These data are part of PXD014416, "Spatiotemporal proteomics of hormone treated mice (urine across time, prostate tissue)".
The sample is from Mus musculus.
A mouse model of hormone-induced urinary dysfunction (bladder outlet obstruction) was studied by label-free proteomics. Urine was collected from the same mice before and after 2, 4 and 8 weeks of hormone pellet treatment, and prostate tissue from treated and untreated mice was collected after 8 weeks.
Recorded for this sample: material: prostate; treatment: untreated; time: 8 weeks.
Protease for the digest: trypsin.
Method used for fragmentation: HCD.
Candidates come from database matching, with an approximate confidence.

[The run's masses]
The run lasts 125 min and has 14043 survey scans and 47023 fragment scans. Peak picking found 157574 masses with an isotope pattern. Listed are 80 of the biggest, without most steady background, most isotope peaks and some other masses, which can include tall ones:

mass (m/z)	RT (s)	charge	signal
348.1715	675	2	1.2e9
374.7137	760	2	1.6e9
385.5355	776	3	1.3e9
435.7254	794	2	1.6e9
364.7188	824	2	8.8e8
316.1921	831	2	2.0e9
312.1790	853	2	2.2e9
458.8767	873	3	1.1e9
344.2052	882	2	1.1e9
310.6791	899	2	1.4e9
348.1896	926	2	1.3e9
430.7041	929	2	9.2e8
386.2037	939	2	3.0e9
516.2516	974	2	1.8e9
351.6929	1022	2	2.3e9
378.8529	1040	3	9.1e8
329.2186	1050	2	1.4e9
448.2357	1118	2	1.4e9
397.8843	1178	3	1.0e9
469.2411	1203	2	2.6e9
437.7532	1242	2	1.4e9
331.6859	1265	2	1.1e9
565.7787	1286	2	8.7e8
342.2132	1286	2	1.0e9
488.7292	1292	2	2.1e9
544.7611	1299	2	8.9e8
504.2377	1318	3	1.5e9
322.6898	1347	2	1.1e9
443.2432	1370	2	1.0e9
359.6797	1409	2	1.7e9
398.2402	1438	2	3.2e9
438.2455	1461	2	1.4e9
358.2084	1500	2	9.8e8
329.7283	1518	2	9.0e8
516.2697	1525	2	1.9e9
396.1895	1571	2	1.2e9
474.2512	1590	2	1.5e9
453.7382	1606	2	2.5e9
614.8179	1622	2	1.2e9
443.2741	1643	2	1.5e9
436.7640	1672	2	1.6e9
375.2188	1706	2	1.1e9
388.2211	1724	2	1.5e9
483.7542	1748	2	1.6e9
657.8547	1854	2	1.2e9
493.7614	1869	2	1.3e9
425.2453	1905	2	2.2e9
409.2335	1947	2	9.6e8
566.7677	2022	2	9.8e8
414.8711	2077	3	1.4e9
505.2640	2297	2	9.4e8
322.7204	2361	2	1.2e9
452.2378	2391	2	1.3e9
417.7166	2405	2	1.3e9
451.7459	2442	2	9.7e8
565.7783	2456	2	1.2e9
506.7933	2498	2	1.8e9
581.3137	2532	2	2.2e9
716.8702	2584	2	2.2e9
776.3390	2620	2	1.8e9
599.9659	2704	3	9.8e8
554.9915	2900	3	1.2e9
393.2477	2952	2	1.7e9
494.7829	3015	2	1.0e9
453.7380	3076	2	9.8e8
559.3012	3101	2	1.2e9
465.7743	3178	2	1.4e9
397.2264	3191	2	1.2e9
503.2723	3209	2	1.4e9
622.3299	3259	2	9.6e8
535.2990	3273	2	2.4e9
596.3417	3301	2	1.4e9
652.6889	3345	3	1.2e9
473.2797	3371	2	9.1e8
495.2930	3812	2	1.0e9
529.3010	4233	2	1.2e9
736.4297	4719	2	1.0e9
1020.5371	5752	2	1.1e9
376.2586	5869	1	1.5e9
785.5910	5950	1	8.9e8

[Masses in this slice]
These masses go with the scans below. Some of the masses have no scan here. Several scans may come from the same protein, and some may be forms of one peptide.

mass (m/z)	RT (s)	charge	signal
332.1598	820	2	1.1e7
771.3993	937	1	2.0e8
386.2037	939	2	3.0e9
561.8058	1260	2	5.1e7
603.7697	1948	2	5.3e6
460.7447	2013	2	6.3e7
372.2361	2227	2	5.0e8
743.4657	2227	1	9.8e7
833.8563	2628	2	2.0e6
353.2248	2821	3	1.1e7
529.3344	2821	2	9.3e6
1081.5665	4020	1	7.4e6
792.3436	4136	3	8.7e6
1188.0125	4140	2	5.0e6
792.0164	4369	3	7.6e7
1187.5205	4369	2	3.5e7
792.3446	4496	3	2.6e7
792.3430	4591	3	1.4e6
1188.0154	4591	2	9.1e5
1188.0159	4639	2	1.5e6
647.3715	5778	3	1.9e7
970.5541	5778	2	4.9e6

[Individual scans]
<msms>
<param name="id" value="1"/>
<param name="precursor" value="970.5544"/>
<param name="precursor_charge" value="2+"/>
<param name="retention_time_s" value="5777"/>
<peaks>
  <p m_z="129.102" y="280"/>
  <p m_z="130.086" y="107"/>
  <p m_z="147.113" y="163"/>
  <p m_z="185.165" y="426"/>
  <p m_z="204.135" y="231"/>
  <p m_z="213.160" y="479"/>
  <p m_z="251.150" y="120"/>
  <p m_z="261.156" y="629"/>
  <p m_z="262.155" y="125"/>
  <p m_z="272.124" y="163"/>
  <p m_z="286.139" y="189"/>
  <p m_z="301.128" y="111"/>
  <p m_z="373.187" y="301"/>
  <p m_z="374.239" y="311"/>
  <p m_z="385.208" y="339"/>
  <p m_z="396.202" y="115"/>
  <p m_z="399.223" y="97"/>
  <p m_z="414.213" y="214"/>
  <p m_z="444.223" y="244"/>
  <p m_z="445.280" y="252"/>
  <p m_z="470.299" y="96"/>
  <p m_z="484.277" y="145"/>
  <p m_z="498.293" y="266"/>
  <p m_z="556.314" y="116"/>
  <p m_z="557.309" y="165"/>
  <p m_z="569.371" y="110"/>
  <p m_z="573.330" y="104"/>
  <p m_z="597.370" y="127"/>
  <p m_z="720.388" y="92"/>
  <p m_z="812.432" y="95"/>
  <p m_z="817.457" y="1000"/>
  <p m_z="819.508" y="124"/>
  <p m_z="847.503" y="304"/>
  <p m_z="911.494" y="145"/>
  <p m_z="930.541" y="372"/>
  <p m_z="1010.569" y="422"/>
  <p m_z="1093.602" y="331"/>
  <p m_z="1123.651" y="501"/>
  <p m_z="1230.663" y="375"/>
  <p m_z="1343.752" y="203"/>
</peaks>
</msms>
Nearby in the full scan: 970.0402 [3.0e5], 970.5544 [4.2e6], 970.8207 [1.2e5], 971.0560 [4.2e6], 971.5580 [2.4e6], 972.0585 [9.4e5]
Peptide matches:
  VLVDGILHYLPFQALGGK | 0.99
Matched peaks:
129.10  y1-H2O
130.09  y1-NH3
147.11  y1
185.17  a2
204.14  y2
213.16  b2
251.15  int. LH
261.16  y3
272.12  int. VDG
286.14  int. DGI
301.13  int. HY
373.19  int. PFQ
374.24  y4
385.21  int. LVDG
399.22  int. DGIL
414.21  int. LHY
444.22  int. PFQA
445.28  y5
484.28  b5
556.31  y6-NH3
557.31  int. PFQAL
573.33  y6
817.46  y8
819.51  a8
847.50  b8
930.54  y9
1010.57  b9
1093.60  y10
1123.65  b10
1230.66  y11
1343.75  y12

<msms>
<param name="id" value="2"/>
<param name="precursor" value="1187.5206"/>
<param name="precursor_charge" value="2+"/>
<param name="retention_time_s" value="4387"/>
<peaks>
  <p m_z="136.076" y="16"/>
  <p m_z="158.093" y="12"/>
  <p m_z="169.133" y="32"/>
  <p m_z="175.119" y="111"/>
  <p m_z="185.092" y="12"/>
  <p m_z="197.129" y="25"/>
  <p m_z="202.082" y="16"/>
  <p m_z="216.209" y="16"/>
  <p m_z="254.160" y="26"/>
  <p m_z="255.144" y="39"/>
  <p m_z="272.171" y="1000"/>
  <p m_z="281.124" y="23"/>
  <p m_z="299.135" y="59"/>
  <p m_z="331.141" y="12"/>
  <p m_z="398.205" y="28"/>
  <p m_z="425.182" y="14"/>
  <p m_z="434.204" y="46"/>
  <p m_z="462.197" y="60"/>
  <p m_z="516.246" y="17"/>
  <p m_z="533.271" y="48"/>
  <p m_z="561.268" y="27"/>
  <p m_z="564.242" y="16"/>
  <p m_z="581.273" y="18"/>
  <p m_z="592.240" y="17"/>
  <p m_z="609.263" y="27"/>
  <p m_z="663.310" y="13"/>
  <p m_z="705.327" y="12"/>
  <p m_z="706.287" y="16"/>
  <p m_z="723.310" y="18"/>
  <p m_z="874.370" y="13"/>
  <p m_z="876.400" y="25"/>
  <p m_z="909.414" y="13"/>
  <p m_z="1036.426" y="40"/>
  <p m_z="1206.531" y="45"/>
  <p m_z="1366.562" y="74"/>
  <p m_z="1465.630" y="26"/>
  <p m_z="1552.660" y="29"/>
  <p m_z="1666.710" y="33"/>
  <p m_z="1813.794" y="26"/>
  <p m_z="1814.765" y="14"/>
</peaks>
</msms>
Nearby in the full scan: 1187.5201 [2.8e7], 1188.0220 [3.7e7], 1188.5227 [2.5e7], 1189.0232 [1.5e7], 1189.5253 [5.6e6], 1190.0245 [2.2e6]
Peptide matches:
  VPSNYFNSVC(cam)GLC(cam)GNFNGDPR | 0.99
Matched peaks:
136.08  Y immonium
158.09  y1-NH3
169.13  a2
175.12  y1
185.09  int. PS
197.13  b2
202.08  int. SN
254.16  y2-H2O
255.14  y2-NH3
272.17  y2
281.12  int. PSN-H2O
299.14  int. PSN
331.14  int. C(cam)GL
398.21  b4
425.18  int. NYF
462.20  int. PSNY
533.27  a5
561.27  b5
609.26  int. PSNYF
705.33  y6
723.31  int. PSNYFN
876.40  y8
909.41  b8
1036.43  y9
1206.53  y11
1366.56  y12
1465.63  y13
1552.66  y14
1666.71  y15

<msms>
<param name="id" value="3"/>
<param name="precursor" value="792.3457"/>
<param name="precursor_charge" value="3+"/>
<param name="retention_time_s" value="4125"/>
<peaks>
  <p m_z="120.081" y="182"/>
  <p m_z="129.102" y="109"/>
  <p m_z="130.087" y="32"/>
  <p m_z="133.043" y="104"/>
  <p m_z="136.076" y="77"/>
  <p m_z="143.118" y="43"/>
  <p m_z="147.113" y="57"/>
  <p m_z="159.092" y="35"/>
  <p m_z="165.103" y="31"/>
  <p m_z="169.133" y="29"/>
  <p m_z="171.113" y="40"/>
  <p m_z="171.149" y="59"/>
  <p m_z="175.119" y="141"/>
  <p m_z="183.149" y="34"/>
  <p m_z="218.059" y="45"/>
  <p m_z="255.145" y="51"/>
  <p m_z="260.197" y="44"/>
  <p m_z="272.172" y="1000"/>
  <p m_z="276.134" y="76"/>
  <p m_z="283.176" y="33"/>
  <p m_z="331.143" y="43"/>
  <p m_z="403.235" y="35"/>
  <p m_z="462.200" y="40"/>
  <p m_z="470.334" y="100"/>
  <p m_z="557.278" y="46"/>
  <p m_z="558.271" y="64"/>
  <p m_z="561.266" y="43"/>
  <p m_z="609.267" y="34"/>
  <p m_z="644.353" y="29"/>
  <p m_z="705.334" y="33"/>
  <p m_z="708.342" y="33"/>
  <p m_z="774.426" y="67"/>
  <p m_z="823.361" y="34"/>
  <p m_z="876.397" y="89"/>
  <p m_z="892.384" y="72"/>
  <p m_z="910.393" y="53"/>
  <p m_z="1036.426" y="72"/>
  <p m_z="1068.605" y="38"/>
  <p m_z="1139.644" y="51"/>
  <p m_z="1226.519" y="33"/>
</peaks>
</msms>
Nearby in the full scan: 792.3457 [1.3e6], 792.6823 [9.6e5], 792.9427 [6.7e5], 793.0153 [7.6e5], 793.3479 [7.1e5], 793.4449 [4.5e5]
Relative to scan 2, this peptide measures about 0.99 Da heavier. The peaks in common include that scan's b5, y1, y2, y6, y8 and y9. Shifted by that mass: scan 2's b8 to 910.39.
Peptide matches:
  VPSNYFN(deam)SVC(cam)GLC(cam)GNFNGDPR | 0.95
Matched peaks:
120.08  F immonium
133.04  C(cam) immonium
136.08  Y immonium
143.12  int. GL-CO
169.13  a2
171.11  int. GL
175.12  y1
218.06  int. C(cam)G
255.15  y2-NH3
272.17  y2
331.14  int. C(cam)GL
462.20  int. PSNY
558.27  y5
561.27  b5
609.27  int. PSNYF
705.33  y6
708.34  b6
823.36  b7
876.40  y8
892.38  b8-H2O
910.39  b8
1036.43  y9
1226.52  b11

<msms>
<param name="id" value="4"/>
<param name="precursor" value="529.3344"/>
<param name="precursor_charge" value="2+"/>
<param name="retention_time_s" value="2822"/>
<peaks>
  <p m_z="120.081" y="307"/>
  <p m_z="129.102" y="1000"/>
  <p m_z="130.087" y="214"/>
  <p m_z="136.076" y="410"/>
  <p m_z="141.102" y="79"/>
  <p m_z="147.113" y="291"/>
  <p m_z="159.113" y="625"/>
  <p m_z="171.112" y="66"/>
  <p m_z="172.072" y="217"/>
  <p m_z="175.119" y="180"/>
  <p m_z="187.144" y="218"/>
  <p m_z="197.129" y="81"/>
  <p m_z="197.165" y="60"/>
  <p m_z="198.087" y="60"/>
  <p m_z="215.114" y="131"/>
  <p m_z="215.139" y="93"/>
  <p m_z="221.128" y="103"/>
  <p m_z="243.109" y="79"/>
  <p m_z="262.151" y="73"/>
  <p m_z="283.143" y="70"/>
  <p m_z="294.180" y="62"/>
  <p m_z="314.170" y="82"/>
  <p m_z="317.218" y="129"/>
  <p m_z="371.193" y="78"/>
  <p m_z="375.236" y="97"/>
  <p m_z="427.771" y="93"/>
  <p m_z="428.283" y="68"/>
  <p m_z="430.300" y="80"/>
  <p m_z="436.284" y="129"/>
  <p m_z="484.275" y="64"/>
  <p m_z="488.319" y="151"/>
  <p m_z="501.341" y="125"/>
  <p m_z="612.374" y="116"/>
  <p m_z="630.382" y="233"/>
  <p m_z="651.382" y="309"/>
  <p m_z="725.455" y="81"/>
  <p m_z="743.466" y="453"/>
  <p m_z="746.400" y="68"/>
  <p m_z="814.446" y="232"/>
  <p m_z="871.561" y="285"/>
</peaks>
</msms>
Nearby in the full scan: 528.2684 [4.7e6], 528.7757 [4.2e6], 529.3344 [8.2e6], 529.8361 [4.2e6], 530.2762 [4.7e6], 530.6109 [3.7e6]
Peptide matches:
  SVKLEALGIK | 0.99
Matched peaks:
129.10  y1-H2O
130.09  y1-NH3
147.11  y1
159.11  a2
171.11  int. LG
314.17  int. LEA
317.22  y3
371.19  int. EALG
427.77  y8-NH3²⁺
428.28  b4
430.30  y4
436.28  y8²⁺
501.34  y5
612.37  y6-H2O
630.38  y6
725.46  y7-H2O
743.47  y7
871.56  y8

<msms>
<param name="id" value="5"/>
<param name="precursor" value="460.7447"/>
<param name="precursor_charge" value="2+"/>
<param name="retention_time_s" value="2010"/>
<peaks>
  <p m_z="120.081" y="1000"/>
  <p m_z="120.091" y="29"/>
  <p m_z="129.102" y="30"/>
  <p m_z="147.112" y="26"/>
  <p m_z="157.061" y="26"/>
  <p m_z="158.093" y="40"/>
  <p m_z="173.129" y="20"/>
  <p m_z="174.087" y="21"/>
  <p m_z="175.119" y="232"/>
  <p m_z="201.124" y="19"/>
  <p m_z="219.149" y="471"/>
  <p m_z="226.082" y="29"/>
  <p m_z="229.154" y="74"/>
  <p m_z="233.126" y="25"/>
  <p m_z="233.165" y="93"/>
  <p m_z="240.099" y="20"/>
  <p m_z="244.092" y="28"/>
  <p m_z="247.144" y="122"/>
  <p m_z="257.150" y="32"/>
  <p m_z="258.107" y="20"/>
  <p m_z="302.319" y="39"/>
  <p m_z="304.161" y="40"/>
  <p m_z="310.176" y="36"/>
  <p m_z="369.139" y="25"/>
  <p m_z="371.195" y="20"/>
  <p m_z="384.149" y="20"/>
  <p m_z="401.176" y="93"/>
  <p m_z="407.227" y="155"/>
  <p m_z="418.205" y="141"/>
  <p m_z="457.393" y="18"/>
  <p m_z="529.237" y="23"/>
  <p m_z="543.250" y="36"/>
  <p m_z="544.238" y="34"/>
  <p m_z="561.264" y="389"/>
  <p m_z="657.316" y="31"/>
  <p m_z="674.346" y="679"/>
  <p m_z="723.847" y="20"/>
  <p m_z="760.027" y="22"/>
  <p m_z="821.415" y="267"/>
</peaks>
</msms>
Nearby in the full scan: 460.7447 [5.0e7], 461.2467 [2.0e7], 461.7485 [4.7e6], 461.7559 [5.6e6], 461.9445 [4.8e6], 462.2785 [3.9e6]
Peptide matches:
  VFIE(me)NER | 0.90
Matched peaks:
120.08  F immonium
158.09  y1-NH3
175.12  y1
219.15  a2
226.08  int. NE-H2O
229.15  int. IE(me)-CO
240.10  int. E(me)N-H2O
244.09  int. NE
247.14  b2
257.15  int. IE(me)
258.11  int. E(me)N
304.16  y2
371.20  int. IE(me)N
401.18  y3-NH3
418.21  y3
543.25  y4-H2O
544.24  y4-NH3
561.26  y4
657.32  y5-NH3
674.35  y5
821.42  y6

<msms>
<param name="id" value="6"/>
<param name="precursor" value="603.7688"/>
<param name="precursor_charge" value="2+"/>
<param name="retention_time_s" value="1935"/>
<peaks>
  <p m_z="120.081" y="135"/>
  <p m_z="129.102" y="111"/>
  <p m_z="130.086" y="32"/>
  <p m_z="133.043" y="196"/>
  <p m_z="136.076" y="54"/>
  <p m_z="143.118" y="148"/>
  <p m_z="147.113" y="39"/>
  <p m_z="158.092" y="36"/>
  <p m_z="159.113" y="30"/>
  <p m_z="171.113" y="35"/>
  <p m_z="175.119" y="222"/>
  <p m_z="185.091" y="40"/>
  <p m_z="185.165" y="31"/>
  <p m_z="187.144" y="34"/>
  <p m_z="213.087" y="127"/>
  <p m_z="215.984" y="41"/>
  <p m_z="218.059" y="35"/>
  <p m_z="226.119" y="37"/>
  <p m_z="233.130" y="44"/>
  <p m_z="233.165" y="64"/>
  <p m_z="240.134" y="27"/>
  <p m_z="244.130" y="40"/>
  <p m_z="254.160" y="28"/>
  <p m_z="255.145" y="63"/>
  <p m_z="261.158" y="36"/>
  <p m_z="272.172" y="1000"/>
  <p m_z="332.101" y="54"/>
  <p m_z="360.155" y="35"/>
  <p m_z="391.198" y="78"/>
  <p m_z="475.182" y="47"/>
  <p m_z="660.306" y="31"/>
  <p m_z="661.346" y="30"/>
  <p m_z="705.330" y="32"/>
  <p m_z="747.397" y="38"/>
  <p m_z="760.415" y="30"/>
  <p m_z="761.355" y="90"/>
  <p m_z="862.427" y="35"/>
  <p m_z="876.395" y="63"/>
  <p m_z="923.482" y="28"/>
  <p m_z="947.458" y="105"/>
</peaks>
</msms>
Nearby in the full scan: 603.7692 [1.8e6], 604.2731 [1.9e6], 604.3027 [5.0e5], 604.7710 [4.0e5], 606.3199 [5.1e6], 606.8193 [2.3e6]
Against scan 2, this peptide measures about 1167.50 Da lighter. Recurring here: scan 2's y1, y2, y6 and y8.
Peptide matches:
  GLC(cam)GNFNGDPR | 0.99
Matched peaks:
120.08  F immonium
133.04  C(cam) immonium
143.12  a2
158.09  y1-NH3
171.11  b2
175.12  y1
185.09  int. DP-CO
213.09  int. DP
218.06  int. C(cam)G
254.16  y2-H2O
255.15  y2-NH3
272.17  y2
332.10  int. C(cam)GN
705.33  y6
876.40  y8

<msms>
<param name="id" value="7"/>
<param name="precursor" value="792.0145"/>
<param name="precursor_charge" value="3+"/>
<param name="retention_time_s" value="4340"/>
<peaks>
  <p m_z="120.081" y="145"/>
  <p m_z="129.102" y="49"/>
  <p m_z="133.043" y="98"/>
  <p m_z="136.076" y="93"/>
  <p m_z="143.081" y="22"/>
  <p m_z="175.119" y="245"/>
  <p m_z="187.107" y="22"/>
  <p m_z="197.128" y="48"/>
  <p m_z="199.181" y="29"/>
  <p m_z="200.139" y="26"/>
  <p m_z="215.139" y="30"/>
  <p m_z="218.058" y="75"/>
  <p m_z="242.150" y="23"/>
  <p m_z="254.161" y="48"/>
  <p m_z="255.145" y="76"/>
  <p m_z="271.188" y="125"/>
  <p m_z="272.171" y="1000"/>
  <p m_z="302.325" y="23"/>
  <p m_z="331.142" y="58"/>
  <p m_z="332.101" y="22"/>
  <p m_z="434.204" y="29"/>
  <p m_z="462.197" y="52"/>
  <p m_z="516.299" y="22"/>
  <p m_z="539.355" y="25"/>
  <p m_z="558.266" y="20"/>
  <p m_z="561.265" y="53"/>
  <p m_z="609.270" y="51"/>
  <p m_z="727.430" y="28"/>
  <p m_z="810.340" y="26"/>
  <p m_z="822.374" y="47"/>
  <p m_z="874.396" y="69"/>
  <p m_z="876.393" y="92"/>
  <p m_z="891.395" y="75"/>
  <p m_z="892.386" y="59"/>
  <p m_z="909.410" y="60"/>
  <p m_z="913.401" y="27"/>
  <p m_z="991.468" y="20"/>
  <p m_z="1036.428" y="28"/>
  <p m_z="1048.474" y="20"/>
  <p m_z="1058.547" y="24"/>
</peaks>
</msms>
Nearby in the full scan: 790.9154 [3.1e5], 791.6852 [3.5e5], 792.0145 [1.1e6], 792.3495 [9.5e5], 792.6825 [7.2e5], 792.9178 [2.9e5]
Same neutral mass as scan 2, at another charge. Recurring here: that scan's b2, b5, b8, y1, y2, y8 and y9.
Peptide matches:
  VPSNYFNSVC(cam)GLC(cam)GNFNGDPR | 0.90
Matched peaks:
120.08  F immonium
133.04  C(cam) immonium
136.08  Y immonium
175.12  y1
187.11  int. SV
197.13  b2
218.06  int. C(cam)G
254.16  y2-H2O
255.15  y2-NH3
272.17  y2
331.14  int. C(cam)GL
332.10  int. C(cam)GN
462.20  int. PSNY
558.27  y5
561.27  b5
609.27  int. PSNYF
822.37  b7
876.39  y8
891.40  b8-H2O
892.39  b8-NH3
909.41  b8
1036.43  y9

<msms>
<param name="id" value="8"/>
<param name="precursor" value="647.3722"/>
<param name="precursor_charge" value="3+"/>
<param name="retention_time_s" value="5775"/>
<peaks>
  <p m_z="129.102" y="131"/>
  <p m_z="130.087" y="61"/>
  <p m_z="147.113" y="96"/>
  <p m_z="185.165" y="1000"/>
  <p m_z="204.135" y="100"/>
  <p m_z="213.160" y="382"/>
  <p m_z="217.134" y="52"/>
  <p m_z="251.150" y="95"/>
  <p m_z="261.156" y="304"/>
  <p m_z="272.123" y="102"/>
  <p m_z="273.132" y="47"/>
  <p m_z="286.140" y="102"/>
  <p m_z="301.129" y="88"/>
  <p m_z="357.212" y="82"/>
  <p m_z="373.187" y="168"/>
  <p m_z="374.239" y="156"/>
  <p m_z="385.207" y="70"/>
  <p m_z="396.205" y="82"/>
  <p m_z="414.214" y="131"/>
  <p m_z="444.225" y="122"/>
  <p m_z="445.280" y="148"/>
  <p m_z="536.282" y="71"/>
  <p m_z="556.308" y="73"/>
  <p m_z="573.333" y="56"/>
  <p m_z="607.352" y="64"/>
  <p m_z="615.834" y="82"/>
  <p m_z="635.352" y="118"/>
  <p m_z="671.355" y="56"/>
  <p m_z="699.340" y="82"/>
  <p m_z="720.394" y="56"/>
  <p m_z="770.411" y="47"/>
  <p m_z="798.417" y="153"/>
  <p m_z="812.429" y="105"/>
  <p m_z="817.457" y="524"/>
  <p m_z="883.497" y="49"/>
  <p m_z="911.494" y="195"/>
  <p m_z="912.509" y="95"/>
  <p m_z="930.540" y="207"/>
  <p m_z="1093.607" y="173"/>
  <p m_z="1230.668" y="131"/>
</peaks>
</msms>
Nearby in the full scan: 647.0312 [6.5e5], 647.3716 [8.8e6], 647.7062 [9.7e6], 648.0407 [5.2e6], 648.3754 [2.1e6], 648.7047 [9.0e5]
The same neutral mass as scan 1, at another charge and at about the same time. The peaks in common include that scan's y3, y4, y5, y6, y8, y9, y10 and y11.
Peptide matches:
  VLVDGILHYLPFQALGGK | 0.99
Matched peaks:
129.10  y1-H2O
130.09  y1-NH3
147.11  y1
185.17  a2
204.14  y2
213.16  b2
251.15  int. LH
261.16  y3
272.12  int. VDG
273.13  int. HY-CO
286.14  int. DGI
301.13  int. HY
357.21  y4-NH3
373.19  int. PFQ
374.24  y4
385.21  int. LVDG
414.21  int. LHY
444.23  int. PFQA
445.28  y5
556.31  y6-NH3
573.33  y6
615.83  y11²⁺
817.46  y8
912.51  y17-NH3²⁺
930.54  y9
1093.61  y10
1230.67  y11

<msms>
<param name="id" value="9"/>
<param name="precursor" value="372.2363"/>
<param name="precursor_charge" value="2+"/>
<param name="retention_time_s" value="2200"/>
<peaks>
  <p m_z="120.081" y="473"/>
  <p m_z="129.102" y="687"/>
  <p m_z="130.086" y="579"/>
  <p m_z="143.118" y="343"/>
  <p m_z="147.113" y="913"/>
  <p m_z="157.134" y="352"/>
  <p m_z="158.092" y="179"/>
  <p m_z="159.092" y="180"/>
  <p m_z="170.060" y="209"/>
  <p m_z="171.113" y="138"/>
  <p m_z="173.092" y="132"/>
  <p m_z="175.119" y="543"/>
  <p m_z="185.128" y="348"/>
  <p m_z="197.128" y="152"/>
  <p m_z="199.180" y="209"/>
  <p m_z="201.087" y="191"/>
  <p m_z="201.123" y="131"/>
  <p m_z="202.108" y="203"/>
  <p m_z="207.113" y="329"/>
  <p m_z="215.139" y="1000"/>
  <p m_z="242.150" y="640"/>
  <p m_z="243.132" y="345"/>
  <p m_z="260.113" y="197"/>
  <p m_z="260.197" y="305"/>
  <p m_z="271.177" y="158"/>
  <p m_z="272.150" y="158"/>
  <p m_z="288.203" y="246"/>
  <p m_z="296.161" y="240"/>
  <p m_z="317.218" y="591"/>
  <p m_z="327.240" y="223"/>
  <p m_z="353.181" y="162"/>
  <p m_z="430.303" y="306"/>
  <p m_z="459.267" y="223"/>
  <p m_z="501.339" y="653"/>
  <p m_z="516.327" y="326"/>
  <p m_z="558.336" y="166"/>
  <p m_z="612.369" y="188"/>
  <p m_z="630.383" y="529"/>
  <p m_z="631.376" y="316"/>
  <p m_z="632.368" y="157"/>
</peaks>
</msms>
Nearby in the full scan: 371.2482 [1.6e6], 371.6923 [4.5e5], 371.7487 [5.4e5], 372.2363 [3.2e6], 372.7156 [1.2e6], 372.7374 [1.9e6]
Compared with scan 4, the neutral mass is about 314.20 Da lighter. Recurring here: that scan's y1, y3, y4, y5 and y6.
Peptide matches:
  LEALGIK | 0.99
Matched peaks:
129.10  y1-H2O
130.09  y1-NH3
143.12  int. LG-CO
147.11  y1
157.13  int. AL-CO
171.11  int. LG
173.09  int. EA-CO
185.13  int. AL
201.09  int. EA
215.14  a2
242.15  int. ALG
243.13  b2
260.20  y2
296.16  b3-H2O
317.22  y3
430.30  y4
501.34  y5
612.37  y6-H2O
630.38  y6

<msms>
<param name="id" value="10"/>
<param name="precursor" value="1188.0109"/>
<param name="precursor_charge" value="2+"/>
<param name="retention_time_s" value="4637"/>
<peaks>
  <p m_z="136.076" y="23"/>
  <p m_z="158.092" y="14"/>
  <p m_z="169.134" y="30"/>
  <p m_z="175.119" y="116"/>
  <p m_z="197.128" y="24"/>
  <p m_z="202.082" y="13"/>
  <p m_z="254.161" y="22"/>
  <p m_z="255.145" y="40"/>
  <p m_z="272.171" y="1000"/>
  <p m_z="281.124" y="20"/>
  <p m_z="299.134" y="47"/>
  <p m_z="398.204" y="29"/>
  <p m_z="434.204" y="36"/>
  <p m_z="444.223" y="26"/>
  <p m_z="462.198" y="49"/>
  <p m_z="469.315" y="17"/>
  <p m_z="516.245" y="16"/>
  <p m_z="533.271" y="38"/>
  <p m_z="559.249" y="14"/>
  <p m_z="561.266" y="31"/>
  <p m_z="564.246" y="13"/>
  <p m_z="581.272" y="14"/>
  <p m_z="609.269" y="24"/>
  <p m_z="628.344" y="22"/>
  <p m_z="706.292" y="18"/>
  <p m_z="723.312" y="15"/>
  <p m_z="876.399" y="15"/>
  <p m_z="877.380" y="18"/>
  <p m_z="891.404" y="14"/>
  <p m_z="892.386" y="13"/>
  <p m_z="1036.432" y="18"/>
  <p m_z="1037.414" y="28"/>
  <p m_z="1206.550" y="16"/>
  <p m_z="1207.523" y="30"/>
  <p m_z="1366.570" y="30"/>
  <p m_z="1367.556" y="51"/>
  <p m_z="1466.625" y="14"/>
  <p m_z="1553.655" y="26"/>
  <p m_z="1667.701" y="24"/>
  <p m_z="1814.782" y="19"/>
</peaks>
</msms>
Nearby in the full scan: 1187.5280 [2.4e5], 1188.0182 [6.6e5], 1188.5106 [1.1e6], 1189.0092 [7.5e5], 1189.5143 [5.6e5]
The same neutral mass as scan 3, in a different charge state, but 9 min later. A modification may sit on another residue here, which would move the fragments between the two sites. The peaks in common include scan 3's b5, y1 and y2.
Peptide matches:
  VPSNYFNSVC(cam)GLC(cam)GNFN(deam)GDPR | 0.98
Matched peaks:
136.08  Y immonium
158.09  y1-NH3
169.13  a2
175.12  y1
197.13  b2
202.08  int. SN
254.16  y2-H2O
255.15  y2-NH3
272.17  y2
281.12  int. PSN-H2O
299.13  int. PSN
398.20  b4
444.22  y4
462.20  int. PSNY
533.27  a5
559.25  y5
561.27  b5
609.27  int. PSNYF
723.31  int. PSNYFN
877.38  y8
891.40  b8-H2O
892.39  b8-NH3
1037.41  y9
1207.52  y11
1367.56  y12
1466.63  y13
1553.66  y14
1667.70  y15
1814.78  y16

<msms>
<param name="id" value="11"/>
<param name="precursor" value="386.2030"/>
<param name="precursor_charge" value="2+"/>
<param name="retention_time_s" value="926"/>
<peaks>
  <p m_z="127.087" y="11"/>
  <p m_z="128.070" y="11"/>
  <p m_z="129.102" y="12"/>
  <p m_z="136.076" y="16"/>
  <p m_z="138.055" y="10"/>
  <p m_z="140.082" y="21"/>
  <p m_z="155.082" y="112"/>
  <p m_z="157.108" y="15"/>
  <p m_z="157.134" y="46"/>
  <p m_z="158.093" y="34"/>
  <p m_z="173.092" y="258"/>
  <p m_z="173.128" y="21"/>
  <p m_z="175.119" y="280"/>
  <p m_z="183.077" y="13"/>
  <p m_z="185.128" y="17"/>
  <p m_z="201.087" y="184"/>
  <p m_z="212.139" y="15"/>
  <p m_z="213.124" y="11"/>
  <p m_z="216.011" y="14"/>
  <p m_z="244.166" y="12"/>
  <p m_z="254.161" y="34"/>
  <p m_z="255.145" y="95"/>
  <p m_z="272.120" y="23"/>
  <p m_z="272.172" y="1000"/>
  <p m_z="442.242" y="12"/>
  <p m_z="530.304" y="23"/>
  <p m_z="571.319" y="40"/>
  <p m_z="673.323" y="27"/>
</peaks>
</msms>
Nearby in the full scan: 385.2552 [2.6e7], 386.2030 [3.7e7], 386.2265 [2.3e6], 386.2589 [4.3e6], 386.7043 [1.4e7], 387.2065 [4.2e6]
Peptide matches:
  AEAIDPR | 0.95
Matched peaks:
157.11  y1-H2O
157.13  int. AI-CO
158.09  y1-NH3
173.09  a2
175.12  y1
183.08  b2-H2O
185.13  int. AI
201.09  b2
254.16  y2-H2O
255.15  y2-NH3
272.17  y2
571.32  y5

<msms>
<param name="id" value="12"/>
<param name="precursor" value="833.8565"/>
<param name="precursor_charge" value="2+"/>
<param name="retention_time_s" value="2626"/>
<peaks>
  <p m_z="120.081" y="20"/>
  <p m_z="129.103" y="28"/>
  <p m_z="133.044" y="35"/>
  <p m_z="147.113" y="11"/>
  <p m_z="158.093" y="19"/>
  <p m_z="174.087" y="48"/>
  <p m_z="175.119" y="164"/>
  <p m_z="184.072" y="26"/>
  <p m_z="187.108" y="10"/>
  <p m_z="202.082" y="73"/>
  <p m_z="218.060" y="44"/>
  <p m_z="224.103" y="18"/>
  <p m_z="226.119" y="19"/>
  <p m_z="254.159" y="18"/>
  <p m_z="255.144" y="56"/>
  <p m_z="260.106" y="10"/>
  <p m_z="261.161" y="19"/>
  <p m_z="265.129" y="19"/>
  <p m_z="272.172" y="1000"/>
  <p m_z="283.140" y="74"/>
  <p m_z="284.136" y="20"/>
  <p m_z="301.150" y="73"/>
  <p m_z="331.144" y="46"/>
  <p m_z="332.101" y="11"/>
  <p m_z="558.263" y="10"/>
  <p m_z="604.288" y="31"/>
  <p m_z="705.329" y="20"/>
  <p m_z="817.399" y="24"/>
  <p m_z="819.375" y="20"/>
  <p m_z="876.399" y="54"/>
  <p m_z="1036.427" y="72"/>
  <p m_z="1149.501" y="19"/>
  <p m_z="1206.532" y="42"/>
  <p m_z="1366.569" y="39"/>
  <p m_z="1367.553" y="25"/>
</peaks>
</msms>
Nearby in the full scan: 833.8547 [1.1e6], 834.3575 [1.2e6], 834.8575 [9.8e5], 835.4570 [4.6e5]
Compared with scan 6, the neutral mass is about 460.18 Da heavier. Shared peaks include that scan's y1, y2, y6 and y8.
Peptide matches:
  NSVC(cam)GLC(cam)GNFNGDPR | 0.99
Matched peaks:
120.08  F immonium
133.04  C(cam) immonium
158.09  y1-NH3
174.09  a2
175.12  y1
184.07  b2-H2O
187.11  int. SV
202.08  b2
218.06  int. C(cam)G
254.16  y2-H2O
255.14  y2-NH3
260.11  int. VC(cam)
272.17  y2
283.14  b3-H2O
301.15  b3
331.14  int. C(cam)GL
332.10  int. C(cam)GN
558.26  y5
705.33  y6
819.38  y7
876.40  y8
1036.43  y9
1149.50  y10
1206.53  y11
1366.57  y12

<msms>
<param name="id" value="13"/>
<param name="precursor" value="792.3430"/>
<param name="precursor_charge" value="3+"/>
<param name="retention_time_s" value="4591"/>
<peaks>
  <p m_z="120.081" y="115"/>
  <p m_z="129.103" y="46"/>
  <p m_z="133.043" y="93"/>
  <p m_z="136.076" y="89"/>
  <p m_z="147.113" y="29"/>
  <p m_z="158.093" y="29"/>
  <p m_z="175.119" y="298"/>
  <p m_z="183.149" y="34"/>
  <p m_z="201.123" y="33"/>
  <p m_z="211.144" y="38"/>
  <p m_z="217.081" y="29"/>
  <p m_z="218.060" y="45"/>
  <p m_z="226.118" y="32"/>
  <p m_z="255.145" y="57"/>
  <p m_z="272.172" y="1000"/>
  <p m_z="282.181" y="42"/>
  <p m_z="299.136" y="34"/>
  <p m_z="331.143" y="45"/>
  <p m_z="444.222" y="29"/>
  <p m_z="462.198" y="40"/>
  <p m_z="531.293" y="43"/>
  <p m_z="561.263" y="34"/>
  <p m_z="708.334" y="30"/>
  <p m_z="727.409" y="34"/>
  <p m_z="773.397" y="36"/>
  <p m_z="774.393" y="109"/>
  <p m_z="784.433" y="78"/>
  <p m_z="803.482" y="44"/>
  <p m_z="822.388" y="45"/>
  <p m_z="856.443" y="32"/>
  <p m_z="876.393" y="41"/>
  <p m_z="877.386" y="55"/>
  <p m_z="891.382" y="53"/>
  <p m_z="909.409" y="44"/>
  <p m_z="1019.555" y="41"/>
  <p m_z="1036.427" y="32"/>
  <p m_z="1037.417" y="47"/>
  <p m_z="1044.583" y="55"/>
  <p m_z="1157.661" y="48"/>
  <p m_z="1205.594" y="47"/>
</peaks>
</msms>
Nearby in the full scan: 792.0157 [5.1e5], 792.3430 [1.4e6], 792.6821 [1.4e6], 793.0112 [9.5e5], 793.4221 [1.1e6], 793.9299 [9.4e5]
Same neutral mass as scan 10, in a different charge state. Shared peaks include that scan's b5, y1, y2, y4, y8 and y9.
Peptide matches:
  VPSNYFNSVC(cam)GLC(cam)GNFN(deam)GDPR | 0.65
  VPSNYFNSVC(cam)GLC(cam)GN(deam)FNGDPR | 0.15
Matched peaks (best match):
120.08  F immonium
133.04  C(cam) immonium
136.08  Y immonium
158.09  y1-NH3
175.12  y1
218.06  int. C(cam)G
255.15  y2-NH3
272.17  y2
299.14  int. PSN
331.14  int. C(cam)GL
444.22  y4
462.20  int. PSNY
561.26  b5
708.33  b6
822.39  b7
877.39  y8
891.38  b8-H2O
909.41  b8
1037.42  y9

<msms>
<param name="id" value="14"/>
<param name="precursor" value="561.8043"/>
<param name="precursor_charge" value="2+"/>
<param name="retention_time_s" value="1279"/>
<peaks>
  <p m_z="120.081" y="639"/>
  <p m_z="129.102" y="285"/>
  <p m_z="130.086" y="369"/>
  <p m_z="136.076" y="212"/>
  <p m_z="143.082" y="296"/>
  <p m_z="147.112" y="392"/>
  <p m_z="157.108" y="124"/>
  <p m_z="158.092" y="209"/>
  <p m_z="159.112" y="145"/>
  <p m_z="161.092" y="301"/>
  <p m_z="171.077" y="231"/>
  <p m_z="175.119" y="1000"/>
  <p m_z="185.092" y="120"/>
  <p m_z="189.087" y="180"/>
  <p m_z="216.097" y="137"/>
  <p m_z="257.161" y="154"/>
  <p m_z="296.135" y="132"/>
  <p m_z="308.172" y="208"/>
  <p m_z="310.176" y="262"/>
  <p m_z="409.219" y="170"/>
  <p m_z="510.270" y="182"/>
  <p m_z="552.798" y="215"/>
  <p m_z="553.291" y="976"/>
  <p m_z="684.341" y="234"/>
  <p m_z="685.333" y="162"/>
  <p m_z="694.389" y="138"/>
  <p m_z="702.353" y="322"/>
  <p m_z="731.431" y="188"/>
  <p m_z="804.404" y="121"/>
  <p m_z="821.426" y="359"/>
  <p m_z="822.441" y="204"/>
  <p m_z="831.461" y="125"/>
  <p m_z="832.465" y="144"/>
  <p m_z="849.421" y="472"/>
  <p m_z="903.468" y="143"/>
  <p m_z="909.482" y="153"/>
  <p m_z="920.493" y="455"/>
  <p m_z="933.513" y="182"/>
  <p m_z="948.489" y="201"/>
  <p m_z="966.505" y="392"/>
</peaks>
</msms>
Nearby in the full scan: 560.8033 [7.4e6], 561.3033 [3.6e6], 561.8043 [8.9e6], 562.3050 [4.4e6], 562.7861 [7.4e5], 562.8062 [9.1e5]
Peptide matches:
  RGSQSVSFVR | 0.99
Matched peaks:
120.08  F immonium
157.11  y1-H2O
158.09  y1-NH3
175.12  y1
216.10  int. SQ
257.16  y2-NH3
552.80  precursor-H2O²⁺
553.29  precursor-NH3²⁺
684.34  b7-H2O
685.33  b7-NH3
694.39  y6
702.35  b7
821.43  a8
822.44  y7
849.42  b8
909.48  y8
920.49  a9
948.49  b9
966.51  y9

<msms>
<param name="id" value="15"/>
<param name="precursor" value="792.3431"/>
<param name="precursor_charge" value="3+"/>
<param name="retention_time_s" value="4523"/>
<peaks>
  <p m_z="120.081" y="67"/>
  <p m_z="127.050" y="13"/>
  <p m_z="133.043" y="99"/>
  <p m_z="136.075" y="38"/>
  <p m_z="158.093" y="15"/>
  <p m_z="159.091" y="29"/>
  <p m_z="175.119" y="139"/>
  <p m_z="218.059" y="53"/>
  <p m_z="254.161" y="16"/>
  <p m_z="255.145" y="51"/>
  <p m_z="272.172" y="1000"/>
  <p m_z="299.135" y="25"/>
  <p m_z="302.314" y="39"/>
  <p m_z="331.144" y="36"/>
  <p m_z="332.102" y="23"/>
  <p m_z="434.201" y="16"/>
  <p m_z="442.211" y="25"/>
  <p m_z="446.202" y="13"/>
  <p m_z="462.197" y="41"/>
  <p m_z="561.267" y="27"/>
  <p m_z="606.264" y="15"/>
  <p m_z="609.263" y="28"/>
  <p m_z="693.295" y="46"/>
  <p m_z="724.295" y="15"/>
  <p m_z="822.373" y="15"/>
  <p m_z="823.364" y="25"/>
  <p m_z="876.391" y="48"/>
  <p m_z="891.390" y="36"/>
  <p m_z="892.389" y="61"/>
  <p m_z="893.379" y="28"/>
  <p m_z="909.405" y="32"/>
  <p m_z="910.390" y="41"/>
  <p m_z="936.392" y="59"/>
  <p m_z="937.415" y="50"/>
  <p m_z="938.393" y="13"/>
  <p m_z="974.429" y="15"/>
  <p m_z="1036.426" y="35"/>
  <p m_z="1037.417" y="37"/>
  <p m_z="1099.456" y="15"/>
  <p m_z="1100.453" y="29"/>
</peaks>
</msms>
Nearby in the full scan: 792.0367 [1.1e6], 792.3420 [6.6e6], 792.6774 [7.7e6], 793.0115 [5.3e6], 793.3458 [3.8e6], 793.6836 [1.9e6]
The same neutral mass as scan 10, at another charge, but 2 min earlier. A modification may sit on another residue here, which would move the fragments between the two sites. The peaks in common include that scan's b5, y1 and y2.
Peptide matches:
  VPSNYFN(deam)SVC(cam)GLC(cam)GNFNGDPR | 0.65
  VPSN(deam)YFNSVC(cam)GLC(cam)GNFNGDPR | 0.05
Matched peaks (best match):
120.08  F immonium
133.04  C(cam) immonium
136.08  Y immonium
158.09  y1-NH3
175.12  y1
218.06  int. C(cam)G
254.16  y2-H2O
255.15  y2-NH3
272.17  y2
299.14  int. PSN
331.14  int. C(cam)GL
332.10  int. C(cam)GN
462.20  int. PSNY
561.27  b5
609.26  int. PSNYF
724.30  int. PSNYFN(deam)
823.36  b7
876.39  y8
892.39  b8-H2O
910.39  b8
1036.43  y9

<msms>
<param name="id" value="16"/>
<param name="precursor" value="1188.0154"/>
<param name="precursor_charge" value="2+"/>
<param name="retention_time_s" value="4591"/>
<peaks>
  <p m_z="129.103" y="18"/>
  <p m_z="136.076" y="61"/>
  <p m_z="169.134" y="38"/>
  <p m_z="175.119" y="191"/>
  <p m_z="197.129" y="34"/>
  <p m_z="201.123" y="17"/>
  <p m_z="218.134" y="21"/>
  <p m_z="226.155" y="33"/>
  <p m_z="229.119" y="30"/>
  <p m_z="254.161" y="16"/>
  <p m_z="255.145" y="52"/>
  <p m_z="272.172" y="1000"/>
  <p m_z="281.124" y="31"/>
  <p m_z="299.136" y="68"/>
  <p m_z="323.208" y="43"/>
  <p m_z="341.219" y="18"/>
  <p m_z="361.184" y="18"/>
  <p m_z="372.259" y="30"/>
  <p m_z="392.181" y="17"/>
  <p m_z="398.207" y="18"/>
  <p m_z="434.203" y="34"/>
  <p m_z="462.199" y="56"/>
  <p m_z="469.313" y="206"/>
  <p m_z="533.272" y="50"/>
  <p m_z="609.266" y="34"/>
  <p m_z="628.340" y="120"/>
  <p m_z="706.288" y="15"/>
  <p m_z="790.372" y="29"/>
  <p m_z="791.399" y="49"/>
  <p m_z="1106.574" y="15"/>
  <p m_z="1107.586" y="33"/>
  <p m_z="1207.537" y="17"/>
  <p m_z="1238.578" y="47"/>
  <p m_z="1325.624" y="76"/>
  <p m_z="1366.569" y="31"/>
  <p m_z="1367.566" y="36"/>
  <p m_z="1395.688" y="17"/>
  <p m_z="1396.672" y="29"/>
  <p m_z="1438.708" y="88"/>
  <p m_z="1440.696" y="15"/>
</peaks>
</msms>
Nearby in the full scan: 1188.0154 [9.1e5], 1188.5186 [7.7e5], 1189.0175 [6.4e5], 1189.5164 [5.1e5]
Peptide matches:
  VPSNYFNSVC(cam)GLC(cam)GNFN(deam)GDPR | 0.35
  VPSNYFNSVC(cam)GLC(cam)GN(deam)FNGDPR | 0.10
  VPSNYFNSVC(cam)GLC(cam)GNFNGDPR via the M+1 peak | 0.05
  VPSNYFN(deam)SVC(cam)GLC(cam)GNFNGDPR | 0.05
Matched peaks (best match):
136.08  Y immonium
169.13  a2
175.12  y1
197.13  b2
254.16  y2-H2O
255.15  y2-NH3
272.17  y2
281.12  int. PSN-H2O
299.14  int. PSN
398.21  b4
462.20  int. PSNY
609.27  int. PSNYF
1207.54  y11
1367.57  y12

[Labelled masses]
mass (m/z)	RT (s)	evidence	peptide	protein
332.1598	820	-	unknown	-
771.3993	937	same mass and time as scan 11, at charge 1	AEAIDPR	Fcgbpl1
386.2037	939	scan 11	AEAIDPR	Fcgbpl1
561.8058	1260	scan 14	RGSQSVSFVR	Fcgbpl1
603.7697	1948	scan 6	GLC(cam)GNFNGDPR	Fcgbpl1
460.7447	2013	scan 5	VFIE(me)NER	Fcgbpl1
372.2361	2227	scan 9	LEALGIK	Fcgbpl1
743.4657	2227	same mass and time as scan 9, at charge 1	LEALGIK	Fcgbpl1
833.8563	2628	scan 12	NSVC(cam)GLC(cam)GNFNGDPR	Fcgbpl1
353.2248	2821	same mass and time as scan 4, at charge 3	SVKLEALGIK	Fcgbpl1
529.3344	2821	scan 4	SVKLEALGIK	Fcgbpl1
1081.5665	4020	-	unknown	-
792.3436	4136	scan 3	VPSNYFN(deam)SVC(cam)GLC(cam)GNFNGDPR	Fcgbpl1
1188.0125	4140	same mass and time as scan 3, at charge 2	VPSNYFN(deam)SVC(cam)GLC(cam)GNFNGDPR	Fcgbpl1
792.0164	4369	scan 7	VPSNYFNSVC(cam)GLC(cam)GNFNGDPR	Fcgbpl1
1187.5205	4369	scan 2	VPSNYFNSVC(cam)GLC(cam)GNFNGDPR	Fcgbpl1
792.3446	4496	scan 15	VPSNYFN(deam)SVC(cam)GLC(cam)GNFNGDPR (uncertain)	Fcgbpl1, if the peptide is right
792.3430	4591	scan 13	VPSNYFNSVC(cam)GLC(cam)GNFN(deam)GDPR (uncertain)	Fcgbpl1, if the peptide is right
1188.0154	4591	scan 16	VPSNYFNSVC(cam)GLC(cam)GNFN(deam)GDPR (only a guess)	Fcgbpl1, if the peptide is right
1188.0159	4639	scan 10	VPSNYFNSVC(cam)GLC(cam)GNFN(deam)GDPR	Fcgbpl1
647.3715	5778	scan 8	VLVDGILHYLPFQALGGK	Fcgbpl1
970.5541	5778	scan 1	VLVDGILHYLPFQALGGK	Fcgbpl1

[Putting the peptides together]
- Scans 1, 2, 3, 4, 5, 6, 7, 8, 9, 10, 11, 12 and 14: 9 peptides of Mucin-2 (Fcgbpl1, E9PVG8). These scans cover residues 489-515, 526-543, 575-595 and 604-610 of its 2581 residues. Scans 13, 15 and 16 may belong here too.